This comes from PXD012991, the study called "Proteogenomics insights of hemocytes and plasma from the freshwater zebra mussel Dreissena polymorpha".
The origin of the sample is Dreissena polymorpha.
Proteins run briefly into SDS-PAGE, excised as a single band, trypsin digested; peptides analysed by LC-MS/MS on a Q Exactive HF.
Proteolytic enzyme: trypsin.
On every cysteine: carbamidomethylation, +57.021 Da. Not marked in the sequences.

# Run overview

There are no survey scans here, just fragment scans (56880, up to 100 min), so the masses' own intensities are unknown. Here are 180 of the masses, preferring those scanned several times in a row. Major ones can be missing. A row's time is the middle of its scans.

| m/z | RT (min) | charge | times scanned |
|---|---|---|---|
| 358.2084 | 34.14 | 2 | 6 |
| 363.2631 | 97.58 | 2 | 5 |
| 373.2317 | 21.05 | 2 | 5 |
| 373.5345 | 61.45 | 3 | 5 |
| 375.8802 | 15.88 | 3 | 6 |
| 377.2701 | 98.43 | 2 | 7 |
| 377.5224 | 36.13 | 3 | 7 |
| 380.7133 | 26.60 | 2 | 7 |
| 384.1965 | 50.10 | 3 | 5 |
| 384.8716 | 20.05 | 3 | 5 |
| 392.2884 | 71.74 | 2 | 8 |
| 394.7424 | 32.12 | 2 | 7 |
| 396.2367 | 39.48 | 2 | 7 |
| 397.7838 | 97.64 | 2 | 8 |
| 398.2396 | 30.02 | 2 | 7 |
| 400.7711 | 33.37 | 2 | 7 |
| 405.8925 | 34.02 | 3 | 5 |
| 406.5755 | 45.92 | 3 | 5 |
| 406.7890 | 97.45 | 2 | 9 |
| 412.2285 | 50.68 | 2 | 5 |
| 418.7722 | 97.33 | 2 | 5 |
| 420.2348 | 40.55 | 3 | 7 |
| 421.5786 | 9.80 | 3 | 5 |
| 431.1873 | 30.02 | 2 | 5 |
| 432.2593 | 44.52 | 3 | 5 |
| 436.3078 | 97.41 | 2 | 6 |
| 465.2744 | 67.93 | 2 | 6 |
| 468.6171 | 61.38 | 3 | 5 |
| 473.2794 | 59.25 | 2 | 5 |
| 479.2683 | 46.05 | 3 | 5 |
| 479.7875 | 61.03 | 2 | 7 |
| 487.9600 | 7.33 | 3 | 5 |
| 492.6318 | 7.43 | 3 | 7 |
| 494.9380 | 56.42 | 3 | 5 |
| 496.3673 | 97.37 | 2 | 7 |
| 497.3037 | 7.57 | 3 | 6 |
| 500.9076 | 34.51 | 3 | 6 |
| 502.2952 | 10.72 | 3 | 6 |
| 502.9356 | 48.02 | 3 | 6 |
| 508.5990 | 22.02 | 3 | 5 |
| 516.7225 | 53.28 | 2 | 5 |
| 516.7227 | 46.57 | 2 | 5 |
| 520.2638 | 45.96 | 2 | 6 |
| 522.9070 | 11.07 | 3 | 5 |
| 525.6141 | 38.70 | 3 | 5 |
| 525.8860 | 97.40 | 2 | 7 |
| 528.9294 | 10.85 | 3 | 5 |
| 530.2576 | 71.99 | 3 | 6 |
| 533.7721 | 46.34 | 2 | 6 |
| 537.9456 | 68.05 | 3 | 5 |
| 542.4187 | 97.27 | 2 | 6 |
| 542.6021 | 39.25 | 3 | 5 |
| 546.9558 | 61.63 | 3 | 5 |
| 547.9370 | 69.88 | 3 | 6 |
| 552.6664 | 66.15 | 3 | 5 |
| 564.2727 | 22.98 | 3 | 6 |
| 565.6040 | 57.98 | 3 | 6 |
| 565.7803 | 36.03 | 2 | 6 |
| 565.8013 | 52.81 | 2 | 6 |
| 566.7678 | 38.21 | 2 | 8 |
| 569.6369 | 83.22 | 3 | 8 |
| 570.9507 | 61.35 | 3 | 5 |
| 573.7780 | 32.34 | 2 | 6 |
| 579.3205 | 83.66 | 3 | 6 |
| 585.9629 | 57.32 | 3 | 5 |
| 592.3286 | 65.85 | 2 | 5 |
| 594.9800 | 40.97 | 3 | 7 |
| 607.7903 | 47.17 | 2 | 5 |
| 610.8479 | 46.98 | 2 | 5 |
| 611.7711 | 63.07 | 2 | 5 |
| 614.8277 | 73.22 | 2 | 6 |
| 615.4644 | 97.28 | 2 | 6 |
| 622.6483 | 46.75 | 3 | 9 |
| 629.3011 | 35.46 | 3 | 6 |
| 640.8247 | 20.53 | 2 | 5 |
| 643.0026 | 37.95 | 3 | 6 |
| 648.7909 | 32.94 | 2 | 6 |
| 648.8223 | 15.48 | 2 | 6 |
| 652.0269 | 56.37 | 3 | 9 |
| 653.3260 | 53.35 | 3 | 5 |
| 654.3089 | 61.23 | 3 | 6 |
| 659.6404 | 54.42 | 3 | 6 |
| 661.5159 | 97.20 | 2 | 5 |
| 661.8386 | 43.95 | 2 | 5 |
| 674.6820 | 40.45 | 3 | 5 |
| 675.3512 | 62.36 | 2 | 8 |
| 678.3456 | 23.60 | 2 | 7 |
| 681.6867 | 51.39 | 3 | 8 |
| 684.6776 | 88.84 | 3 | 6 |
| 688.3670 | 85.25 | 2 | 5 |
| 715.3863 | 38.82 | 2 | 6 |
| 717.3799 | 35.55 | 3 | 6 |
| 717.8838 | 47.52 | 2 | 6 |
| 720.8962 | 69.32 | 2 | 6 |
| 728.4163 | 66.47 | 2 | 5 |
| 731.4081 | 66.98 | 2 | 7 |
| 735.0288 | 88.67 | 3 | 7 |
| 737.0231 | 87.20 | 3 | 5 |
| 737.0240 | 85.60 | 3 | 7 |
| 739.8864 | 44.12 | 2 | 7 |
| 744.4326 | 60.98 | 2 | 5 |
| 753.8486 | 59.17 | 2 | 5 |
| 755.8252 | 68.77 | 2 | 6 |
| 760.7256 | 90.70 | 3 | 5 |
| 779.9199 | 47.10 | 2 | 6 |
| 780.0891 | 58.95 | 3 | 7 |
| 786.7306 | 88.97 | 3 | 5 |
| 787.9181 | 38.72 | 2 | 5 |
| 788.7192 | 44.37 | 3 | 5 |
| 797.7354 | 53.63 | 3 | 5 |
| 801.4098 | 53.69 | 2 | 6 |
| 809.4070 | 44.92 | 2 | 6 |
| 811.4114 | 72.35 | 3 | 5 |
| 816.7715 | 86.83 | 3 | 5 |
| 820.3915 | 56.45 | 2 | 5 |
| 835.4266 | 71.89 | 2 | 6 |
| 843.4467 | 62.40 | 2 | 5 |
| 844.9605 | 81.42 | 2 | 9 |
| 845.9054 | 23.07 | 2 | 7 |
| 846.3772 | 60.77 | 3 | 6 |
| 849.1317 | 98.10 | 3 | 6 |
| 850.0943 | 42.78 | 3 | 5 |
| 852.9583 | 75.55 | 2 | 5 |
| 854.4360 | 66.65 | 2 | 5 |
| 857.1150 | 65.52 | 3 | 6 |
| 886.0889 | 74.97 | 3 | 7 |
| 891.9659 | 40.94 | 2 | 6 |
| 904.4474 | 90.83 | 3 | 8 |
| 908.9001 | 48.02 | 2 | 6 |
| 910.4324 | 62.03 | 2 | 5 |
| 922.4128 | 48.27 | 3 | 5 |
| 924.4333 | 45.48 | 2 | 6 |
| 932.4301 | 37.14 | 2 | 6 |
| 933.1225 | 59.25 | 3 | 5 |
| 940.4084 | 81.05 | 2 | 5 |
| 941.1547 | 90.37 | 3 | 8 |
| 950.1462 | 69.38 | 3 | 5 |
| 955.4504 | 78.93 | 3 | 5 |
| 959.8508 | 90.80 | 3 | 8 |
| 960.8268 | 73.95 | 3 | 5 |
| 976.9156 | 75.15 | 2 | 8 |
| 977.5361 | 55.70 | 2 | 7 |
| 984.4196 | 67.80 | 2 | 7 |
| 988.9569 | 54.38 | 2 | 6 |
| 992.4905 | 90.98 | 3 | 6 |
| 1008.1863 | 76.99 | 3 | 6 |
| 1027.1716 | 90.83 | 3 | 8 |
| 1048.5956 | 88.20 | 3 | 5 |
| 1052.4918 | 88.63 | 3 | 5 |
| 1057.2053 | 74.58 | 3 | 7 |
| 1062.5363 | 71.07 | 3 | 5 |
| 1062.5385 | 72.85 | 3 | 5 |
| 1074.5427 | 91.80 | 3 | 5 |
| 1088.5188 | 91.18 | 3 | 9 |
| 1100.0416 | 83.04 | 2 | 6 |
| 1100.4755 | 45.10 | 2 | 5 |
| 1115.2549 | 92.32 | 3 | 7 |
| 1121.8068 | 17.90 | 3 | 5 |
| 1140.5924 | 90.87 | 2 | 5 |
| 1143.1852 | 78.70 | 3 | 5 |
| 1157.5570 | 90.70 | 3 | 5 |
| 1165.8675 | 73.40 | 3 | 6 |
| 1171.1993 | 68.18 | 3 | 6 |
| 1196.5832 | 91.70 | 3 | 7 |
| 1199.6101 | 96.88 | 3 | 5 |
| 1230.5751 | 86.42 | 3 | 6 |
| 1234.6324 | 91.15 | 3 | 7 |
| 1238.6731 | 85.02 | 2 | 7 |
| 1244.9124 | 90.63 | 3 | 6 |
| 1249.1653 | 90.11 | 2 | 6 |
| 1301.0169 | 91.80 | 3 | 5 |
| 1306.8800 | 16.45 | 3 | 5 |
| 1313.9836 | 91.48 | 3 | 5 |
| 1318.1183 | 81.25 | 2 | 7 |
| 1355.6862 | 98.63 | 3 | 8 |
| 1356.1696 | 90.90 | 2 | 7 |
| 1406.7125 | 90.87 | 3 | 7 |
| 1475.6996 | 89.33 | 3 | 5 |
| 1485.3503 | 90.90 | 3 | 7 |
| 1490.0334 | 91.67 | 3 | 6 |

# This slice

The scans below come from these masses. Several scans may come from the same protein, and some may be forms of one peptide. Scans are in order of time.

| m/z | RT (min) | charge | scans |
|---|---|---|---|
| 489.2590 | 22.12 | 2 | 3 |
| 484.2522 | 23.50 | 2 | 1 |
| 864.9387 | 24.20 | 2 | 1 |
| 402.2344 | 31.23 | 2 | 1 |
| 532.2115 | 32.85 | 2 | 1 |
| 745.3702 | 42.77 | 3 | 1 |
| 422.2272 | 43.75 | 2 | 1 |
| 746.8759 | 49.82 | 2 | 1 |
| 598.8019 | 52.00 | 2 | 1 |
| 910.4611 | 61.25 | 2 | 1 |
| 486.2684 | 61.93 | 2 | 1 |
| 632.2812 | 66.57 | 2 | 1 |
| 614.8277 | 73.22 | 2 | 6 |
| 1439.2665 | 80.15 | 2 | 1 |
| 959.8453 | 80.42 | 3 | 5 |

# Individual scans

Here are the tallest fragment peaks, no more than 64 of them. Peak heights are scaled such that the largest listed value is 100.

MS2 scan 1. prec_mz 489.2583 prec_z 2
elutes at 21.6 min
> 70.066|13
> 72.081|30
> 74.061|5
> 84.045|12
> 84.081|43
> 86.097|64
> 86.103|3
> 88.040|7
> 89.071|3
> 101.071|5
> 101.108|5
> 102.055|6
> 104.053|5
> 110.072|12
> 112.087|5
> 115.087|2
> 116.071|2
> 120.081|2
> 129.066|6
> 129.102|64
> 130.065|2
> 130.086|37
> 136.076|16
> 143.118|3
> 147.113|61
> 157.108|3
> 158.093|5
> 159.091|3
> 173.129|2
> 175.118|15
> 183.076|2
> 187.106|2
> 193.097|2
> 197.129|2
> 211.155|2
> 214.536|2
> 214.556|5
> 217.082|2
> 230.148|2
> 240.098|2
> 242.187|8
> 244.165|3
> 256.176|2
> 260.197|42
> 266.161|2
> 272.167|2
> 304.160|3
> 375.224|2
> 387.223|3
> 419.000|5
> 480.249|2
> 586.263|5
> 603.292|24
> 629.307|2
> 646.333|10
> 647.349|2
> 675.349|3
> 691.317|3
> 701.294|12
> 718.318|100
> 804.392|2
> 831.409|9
Annotation: none made
Possible peptides: unassigned

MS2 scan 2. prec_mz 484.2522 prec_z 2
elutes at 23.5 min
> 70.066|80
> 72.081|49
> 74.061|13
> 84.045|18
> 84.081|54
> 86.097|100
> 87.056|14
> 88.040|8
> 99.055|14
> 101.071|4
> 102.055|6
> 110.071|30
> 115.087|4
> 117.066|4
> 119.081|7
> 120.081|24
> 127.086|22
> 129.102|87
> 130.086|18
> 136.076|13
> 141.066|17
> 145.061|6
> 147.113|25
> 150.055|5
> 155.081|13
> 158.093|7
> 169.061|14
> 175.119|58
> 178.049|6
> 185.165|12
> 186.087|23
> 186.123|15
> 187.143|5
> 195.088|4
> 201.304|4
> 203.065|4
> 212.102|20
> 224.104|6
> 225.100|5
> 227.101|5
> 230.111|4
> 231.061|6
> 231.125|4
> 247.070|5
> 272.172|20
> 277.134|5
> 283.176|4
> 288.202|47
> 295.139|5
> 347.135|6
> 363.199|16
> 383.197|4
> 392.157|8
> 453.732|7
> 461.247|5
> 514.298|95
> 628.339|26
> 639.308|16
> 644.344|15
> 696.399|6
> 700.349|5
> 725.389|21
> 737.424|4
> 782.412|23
Annotation: 175.119 y1, 288.202 y2, 514.298 y4, 628.339 y5, 725.389 y6, 363.199 y6^2+, 782.412 y7, 186.087 b2, 383.197 y7-17^2+, 169.061 b2-17, 225.100 b3-18, 158.093 a2, 127.086 internal GP-28, 155.081 internal GP, 212.102 internal PN, 227.101 internal PE, 70.066 immonium P, 84.045 immonium E-18, 86.097 immonium L/I, 87.056 immonium N, 102.055 immonium E
Possible peptides:
- ANGPNPELR: almost certain

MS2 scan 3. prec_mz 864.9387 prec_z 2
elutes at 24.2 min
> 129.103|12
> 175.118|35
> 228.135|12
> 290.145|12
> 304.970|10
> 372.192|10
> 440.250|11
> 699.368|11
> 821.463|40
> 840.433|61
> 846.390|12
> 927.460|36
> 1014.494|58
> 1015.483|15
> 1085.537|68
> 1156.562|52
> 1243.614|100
Annotation: 175.118 y1, 840.433 y7, 927.460 y8, 1014.494 y9, 1085.537 y10, 1156.562 y11, 1243.614 y12, 228.135 b2
Possible peptides:
- LNTGVSAASSPTTQHTR with an M+1 precursor: almost certain

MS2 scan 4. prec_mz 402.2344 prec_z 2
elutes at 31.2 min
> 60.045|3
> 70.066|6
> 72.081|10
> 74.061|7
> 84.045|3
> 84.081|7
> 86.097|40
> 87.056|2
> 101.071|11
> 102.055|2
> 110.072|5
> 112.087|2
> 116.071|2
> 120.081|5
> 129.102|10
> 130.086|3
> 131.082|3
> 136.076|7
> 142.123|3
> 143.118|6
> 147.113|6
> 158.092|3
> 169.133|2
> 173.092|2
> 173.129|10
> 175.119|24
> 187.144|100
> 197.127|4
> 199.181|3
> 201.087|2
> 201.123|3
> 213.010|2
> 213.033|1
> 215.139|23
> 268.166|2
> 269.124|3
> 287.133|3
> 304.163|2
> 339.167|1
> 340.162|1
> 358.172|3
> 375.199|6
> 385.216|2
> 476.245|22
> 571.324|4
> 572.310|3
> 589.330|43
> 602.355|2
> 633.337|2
Annotation: 175.119 y1, 304.163 y2, 375.199 y3, 476.245 y4, 589.330 y5, 215.139 b2, 158.092 y1-17, 287.133 y2-17, 358.172 y3-17, 571.324 y5-18, 572.310 y5-17, 197.127 b2-18, 74.061 a1, 187.144 a2, 173.092 internal TA, 201.087 internal AE, 84.045 immonium E-18, 86.097 immonium L/I, 102.055 immonium E, 112.087 immonium R-17
Possible peptides:
- TLLTAER: almost certain

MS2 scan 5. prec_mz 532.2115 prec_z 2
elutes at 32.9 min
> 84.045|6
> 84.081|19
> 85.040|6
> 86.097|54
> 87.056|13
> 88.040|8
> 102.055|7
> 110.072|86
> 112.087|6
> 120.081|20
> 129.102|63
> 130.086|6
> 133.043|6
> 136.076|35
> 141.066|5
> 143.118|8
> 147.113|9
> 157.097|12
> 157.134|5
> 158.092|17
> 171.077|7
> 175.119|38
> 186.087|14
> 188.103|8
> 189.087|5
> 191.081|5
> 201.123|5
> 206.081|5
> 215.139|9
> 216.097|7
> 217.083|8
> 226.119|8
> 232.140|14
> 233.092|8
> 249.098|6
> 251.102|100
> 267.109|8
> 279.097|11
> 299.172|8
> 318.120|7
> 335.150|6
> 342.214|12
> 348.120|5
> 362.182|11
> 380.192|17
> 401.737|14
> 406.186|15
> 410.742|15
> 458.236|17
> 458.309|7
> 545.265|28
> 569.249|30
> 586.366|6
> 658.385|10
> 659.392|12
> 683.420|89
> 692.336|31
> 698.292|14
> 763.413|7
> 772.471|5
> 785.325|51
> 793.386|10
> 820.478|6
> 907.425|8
Annotation: 175.119 y1, 335.150 y2, 406.186 y3, 569.249 y4, 698.292 y5, 785.325 y6, 279.097 b2, 158.092 y1-17, 318.120 y2-17, 348.120 b3-18, 88.040 a1, 251.102 a2, 84.045 immonium E-18, 102.055 immonium E, 112.087 immonium R-17, 133.043 immonium C(cam), 136.076 immonium Y
Possible peptides:
- DYSEYACR: almost certain
Probable second peptide in the scan: GVNTFSPEGR, charge 2, m/z 532.26; its peaks: 157.097 b2, 232.140 y2, 458.236 y4, 545.265 y5, 692.336 y6, 793.386 y7, 907.425 y8

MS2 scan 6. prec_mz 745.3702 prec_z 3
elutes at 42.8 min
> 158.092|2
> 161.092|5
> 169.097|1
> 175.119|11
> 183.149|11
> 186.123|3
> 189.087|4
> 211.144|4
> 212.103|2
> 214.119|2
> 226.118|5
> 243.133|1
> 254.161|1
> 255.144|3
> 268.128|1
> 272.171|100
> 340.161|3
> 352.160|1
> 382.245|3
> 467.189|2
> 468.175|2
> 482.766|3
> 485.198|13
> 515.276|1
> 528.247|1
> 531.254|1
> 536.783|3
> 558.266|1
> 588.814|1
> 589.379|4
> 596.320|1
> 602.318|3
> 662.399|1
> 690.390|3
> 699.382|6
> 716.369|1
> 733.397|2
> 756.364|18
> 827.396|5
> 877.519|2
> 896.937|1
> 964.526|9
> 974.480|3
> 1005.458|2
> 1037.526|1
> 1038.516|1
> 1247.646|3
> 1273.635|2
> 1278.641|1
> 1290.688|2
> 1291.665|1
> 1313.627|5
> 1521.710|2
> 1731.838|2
Annotation: none made
Possible peptides: unidentified

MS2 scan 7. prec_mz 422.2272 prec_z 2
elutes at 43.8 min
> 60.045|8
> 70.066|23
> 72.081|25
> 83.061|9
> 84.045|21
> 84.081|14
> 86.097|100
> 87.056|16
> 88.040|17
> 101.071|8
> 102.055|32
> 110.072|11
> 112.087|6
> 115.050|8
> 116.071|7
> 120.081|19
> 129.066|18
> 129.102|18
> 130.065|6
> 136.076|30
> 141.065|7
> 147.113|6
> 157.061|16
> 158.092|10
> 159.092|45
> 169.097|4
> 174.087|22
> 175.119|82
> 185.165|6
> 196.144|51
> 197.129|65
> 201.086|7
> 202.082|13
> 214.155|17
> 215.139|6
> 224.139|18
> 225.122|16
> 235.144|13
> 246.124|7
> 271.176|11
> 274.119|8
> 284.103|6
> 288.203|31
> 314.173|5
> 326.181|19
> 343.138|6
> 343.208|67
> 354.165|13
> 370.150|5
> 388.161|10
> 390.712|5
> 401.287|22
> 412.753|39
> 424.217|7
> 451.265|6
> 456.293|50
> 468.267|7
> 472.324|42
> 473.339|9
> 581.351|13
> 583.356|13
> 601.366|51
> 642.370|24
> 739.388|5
Annotation: 175.119 y1, 343.208 y3, 456.293 y4, 642.370 y5, 202.082 b2, 388.161 b3, 158.092 y1-17, 326.181 y3-17, 370.150 b3-18, 87.056 a1, 174.087 a2, 60.045 immonium S, 70.066 immonium P, 86.097 immonium L/I, 112.087 immonium R-17, 159.092 immonium W
Possible peptides:
- NSWLPAR: almost certain

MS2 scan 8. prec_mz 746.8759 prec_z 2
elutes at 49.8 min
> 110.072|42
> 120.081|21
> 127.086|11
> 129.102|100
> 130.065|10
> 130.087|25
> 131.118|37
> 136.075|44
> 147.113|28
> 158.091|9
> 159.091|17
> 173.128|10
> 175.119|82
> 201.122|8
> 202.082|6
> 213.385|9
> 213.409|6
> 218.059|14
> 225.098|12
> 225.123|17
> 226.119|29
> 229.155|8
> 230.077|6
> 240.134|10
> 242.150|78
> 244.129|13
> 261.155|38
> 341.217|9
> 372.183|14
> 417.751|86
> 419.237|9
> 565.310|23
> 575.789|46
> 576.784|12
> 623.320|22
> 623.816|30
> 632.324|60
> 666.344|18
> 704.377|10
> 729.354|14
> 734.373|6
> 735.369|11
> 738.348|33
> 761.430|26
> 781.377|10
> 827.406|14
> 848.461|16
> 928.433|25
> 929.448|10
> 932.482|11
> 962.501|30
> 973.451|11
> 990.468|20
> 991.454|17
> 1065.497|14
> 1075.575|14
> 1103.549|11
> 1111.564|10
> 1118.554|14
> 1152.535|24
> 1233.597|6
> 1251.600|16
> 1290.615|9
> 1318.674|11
Annotation: 147.113 y1, 261.155 y2, 666.344 y5, 781.377 y6, 928.433 y7, 1065.497 y8, 1152.535 y9, 1251.600 y10, 242.150 b2, 341.217 b3, 565.310 b5, 827.406 b7, 990.468 b8, 1103.549 b9, 129.102 y1-18, 130.087 y1-17, 244.129 y2-17, 372.183 y3-18, 1233.597 y10-18, 225.123 b2-17, 973.451 b8-17, 110.072 immonium H, 120.081 immonium F, 136.075 immonium Y
Possible peptides:
- LQVSHFDYLENK: almost certain

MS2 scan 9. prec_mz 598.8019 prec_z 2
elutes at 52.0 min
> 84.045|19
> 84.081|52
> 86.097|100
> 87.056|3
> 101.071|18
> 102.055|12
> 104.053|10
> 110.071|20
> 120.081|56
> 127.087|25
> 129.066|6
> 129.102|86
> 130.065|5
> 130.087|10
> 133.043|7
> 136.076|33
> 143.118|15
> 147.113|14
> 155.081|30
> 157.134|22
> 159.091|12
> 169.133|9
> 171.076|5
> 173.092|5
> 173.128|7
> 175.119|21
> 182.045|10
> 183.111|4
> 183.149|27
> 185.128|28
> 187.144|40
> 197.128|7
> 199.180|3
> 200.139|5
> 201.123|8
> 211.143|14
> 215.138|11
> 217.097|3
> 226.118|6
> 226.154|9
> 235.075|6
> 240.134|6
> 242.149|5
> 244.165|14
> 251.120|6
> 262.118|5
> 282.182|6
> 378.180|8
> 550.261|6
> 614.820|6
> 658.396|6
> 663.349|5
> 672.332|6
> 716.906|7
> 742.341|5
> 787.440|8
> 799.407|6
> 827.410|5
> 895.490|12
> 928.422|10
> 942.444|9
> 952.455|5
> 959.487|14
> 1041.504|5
Annotation: 147.113 y1, 378.180 y3, 550.261 y5, 663.349 y6, 155.081 b2, 129.102 y1-18, 130.087 y1-17, 200.139 y2-18, 201.123 y2-17, 127.087 a2, 226.154 a3, 84.081 immonium K-17, 86.097 immonium L/I, 133.043 immonium C(cam), 136.076 immonium Y
Possible peptides:
- GPVDYITACAK with an M+2 precursor: more likely than not

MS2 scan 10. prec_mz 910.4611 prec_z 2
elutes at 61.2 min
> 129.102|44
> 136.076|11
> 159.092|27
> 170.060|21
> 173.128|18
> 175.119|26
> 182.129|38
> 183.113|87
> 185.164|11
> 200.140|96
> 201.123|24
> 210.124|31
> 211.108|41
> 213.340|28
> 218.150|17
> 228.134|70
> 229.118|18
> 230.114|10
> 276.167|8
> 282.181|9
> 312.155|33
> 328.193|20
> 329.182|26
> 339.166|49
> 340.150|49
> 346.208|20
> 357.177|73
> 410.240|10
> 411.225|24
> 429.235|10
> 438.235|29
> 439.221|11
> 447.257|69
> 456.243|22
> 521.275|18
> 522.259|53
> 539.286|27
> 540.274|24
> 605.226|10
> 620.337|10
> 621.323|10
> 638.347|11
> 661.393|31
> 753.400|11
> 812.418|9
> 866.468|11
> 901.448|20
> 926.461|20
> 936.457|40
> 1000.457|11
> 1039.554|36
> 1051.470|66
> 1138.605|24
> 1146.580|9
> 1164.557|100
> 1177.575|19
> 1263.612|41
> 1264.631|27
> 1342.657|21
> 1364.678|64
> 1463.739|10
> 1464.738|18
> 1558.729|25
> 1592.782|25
Annotation: 218.150 y2, 346.208 y3, 447.257 y4, 661.393 y6, 936.457 y8, 1051.470 y9, 1164.557 y10, 1263.612 y11, 1364.678 y12, 1463.739 y13, 1592.782 y14, 228.134 b2, 357.177 b3, 456.243 b4, 129.102 y1-18, 201.123 y2-17, 210.124 b2-18, 211.108 b2-17, 339.166 b3-18, 340.150 b3-17, 438.235 b4-18, 439.221 b4-17, 539.286 b5-18, 540.274 b5-17, 638.347 b6-18, 866.468 b8-18, 200.140 a2, 329.182 a3, 901.448 precursor-18^2+, 229.118 internal VE, 230.114 internal TQ, 429.235 internal VEVT, 1464.738 y13 isotope
Possible peptides:
- QVEVTVLDCDTITQAK: almost certain

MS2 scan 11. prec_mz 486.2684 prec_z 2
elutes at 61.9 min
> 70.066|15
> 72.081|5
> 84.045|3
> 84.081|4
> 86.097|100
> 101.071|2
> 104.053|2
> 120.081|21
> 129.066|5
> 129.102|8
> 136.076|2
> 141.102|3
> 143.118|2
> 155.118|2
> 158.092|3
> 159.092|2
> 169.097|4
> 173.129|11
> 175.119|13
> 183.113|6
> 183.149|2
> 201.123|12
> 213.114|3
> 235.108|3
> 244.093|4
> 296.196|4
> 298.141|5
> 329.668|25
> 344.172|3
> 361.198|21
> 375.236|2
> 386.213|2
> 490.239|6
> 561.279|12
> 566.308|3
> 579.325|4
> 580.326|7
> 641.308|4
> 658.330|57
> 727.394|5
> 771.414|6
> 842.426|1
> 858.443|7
Annotation: 175.119 y1, 361.198 y2, 490.239 y3, 561.279 y4, 658.330 y5, 329.668 y5^2+, 771.414 y6, 386.213 y6^2+, 858.443 y7, 201.123 b2, 158.092 y1-17, 344.172 y2-17, 641.308 y5-17, 183.113 b2-18, 296.196 b3-18, 173.129 a2, 141.102 internal PA-28, 169.097 internal PA, 298.141 internal PAE, 70.066 immonium P, 84.045 immonium E-18, 86.097 immonium L/I, 159.092 immonium W
Possible peptides:
- LSLPAEWR: almost certain

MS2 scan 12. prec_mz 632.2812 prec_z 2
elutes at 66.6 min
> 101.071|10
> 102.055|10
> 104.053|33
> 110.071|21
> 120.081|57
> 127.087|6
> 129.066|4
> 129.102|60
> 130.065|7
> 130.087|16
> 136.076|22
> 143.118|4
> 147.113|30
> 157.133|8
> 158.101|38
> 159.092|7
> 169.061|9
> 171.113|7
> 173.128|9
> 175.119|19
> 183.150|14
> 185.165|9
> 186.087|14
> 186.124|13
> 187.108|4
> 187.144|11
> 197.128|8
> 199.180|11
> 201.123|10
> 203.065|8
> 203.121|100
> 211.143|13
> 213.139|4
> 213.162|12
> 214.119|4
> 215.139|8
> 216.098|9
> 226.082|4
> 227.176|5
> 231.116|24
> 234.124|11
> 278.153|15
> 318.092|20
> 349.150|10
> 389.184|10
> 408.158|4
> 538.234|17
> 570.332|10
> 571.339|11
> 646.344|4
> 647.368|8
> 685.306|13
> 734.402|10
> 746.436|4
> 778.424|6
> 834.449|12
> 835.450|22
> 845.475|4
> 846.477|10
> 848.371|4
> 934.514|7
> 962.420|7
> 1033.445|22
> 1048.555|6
Annotation: 147.113 y1, 278.153 y2, 538.234 y4, 685.306 y5, 848.371 y6, 962.420 y7, 1033.445 y8, 231.116 b2, 129.102 y1-18, 130.087 y1-17, 389.184 y3-18, 203.121 a2, 143.118 internal VA-28, 171.113 internal VA, 186.087 internal AN, 349.150 internal ANY, 408.158 internal FME, 102.055 immonium E, 104.053 immonium M, 120.081 immonium F, 136.076 immonium Y
Possible peptides:
- MVANYFMEMK: almost certain

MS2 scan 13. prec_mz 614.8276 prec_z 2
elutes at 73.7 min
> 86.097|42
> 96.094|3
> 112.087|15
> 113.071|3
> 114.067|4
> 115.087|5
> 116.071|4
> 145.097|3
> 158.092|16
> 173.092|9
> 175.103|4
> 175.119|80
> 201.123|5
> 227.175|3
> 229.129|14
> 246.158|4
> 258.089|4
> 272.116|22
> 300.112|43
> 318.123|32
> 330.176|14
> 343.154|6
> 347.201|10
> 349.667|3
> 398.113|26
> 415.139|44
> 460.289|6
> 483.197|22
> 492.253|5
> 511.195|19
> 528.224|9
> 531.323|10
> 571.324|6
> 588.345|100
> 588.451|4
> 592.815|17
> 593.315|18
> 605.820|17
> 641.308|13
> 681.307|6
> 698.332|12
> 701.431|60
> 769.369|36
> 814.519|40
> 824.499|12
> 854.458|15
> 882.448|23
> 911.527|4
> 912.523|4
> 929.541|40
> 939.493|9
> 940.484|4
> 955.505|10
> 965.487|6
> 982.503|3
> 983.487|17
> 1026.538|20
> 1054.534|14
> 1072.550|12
Annotation: none made
Possible peptides: unknown

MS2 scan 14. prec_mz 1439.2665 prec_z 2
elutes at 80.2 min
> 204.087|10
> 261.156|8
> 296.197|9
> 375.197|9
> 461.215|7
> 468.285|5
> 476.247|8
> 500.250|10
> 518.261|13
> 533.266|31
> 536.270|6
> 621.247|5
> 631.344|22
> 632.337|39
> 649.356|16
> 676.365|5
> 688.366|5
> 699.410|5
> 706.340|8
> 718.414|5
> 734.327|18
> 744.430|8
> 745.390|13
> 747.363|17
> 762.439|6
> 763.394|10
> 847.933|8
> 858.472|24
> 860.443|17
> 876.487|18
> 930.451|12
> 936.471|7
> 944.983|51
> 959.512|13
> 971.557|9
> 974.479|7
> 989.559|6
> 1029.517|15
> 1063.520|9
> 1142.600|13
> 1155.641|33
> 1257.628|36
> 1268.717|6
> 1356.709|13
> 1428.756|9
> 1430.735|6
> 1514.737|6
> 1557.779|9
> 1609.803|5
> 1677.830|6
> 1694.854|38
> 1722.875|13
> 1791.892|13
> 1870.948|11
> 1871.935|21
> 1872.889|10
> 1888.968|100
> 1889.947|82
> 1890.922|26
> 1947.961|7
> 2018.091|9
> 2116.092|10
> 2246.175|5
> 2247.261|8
Annotation: 261.156 y2, 375.197 y3, 476.247 y4, 533.266 y5, 632.337 y6, 747.363 y7, 860.443 y8, 959.512 y9, 1155.641 y11, 1268.717 y12, 1428.756 y13, 1557.779 y14, 1694.854 y15, 847.933 y15^2+, 1791.892 y16, 1888.968 y17, 944.983 y17^2+, 2116.092 y20, 649.356 b6, 762.439 b7, 876.487 b9, 989.559 b10, 1609.803 b15, 1722.875 b16, 2018.091 b19, 2246.175 b21, 1677.830 y15-17, 1870.948 y17-18, 1871.935 y17-17, 936.471 y17-17^2+, 296.197 b3-18, 631.344 b6-18, 744.430 b7-18, 858.472 b9-18, 971.557 b10-18, 1430.735 precursor-17^2+, 461.215 internal PPHE, 621.247 internal PPHEC, 734.327 internal PPHECL
Possible peptides:
- LSLYTALGGIPPHECLPVVLDVGTNNK: almost certain

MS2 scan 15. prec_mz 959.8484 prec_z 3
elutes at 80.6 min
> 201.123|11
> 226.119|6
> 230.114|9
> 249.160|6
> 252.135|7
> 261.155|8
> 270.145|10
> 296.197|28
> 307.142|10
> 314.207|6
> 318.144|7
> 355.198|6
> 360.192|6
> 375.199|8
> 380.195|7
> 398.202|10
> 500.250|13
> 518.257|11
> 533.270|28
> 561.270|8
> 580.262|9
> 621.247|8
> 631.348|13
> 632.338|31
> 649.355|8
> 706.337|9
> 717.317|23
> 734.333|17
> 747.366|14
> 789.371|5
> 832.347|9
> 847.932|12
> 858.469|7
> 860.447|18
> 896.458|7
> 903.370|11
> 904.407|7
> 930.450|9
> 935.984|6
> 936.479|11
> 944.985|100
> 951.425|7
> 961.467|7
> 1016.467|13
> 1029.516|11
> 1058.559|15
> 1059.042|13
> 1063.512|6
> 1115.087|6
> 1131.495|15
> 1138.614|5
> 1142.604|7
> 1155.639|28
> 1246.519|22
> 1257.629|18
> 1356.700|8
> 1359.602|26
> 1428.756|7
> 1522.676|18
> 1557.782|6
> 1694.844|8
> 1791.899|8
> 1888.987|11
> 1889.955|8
Same neutral mass as scan 14, in a different charge state and at about the same time. The peaks in common include scan 14's y11, y13, y14, y15, y15^2+, y16, y17 and y17^2+.
Annotation: 261.155 y2, 375.199 y3, 533.270 y5, 632.338 y6, 747.366 y7, 860.447 y8, 1155.639 y11, 1428.756 y13, 1557.782 y14, 1694.844 y15, 847.932 y15^2+, 1791.899 y16, 896.458 y16^2+, 1888.987 y17, 944.985 y17^2+, 1058.559 y20^2+, 1115.087 y21^2+, 201.123 b2, 314.207 b3, 649.355 b6, 230.114 y4-17^2+, 1138.614 y11-17, 935.984 y17-18^2+, 936.479 y17-17^2+, 296.197 b3-18, 631.348 b6-18, 858.469 b9-18, 621.247 internal PPHEC, 734.333 internal PPHECL
Possible peptides:
- LSLYTALGGIPPHECLPVVLDVGTNNK: almost certain

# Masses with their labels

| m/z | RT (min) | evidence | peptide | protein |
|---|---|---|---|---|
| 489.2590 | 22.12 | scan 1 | unlabelled | - |
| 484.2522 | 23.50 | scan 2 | ANGPNPELR | CUE domain-containing protein (A0A9D4J1S7) |
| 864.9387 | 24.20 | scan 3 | LNTGVSAASSPTTQHTR with an M+1 precursor | CUE domain-containing protein (A0A9D4J1S7) |
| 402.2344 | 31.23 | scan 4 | TLLTAER | Sema domain-containing protein (A0A9D4S779) |
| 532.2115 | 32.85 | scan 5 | DYSEYACR | Sema domain-containing protein (A0A9D4S779) |
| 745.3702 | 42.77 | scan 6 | unlabelled | - |
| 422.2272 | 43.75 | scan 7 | NSWLPAR | MYG1 (A0A9D4RSG2) |
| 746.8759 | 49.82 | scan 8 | LQVSHFDYLENK | Sema domain-containing protein (A0A9D4S779) |
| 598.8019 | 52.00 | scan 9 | GPVDYITACAK with an M+2 precursor (uncertain) | Sema domain-containing protein (A0A9D4S779), if the peptide is right |
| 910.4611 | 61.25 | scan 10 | QVEVTVLDCDTITQAK | Sema domain-containing protein (A0A9D4S779) |
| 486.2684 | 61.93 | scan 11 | LSLPAEWR | MYG1 (A0A9D4RSG2) |
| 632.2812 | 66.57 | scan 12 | MVANYFMEMK | Sema domain-containing protein (A0A9D4S779) |
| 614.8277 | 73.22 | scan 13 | unlabelled | - |
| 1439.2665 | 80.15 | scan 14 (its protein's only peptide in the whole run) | LSLYTALGGIPPHECLPVVLDVGTNNK | Malic enzyme N-terminal domain-containing protein (A0A9D4CIY1) (rests on one peptide) |
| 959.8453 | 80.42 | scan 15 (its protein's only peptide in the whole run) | LSLYTALGGIPPHECLPVVLDVGTNNK | Malic enzyme N-terminal domain-containing protein (A0A9D4CIY1) (rests on one peptide) |

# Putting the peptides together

- Scans 2 and 3: 2 peptides of CUE domain-containing protein (DPMN_148702, A0A9D4J1S7). These scans cover residues 436-452 and 506-514 of its 557 residues.
- Scans 4, 5, 8, 10 and 12: 5 peptides of Sema domain-containing protein (DPMN_017319, A0A9D4S779). These scans cover residues 927-941, 1111-1122, 1125-1140 and 1401-1410 of its 1489 residues. Scan 9 may belong here too.
- Scans 7 and 11: 2 peptides of MYG1 (DPMN_000785, A0A9D4RSG2). These scans cover residues 17-23 and 97-104 of its 154 residues.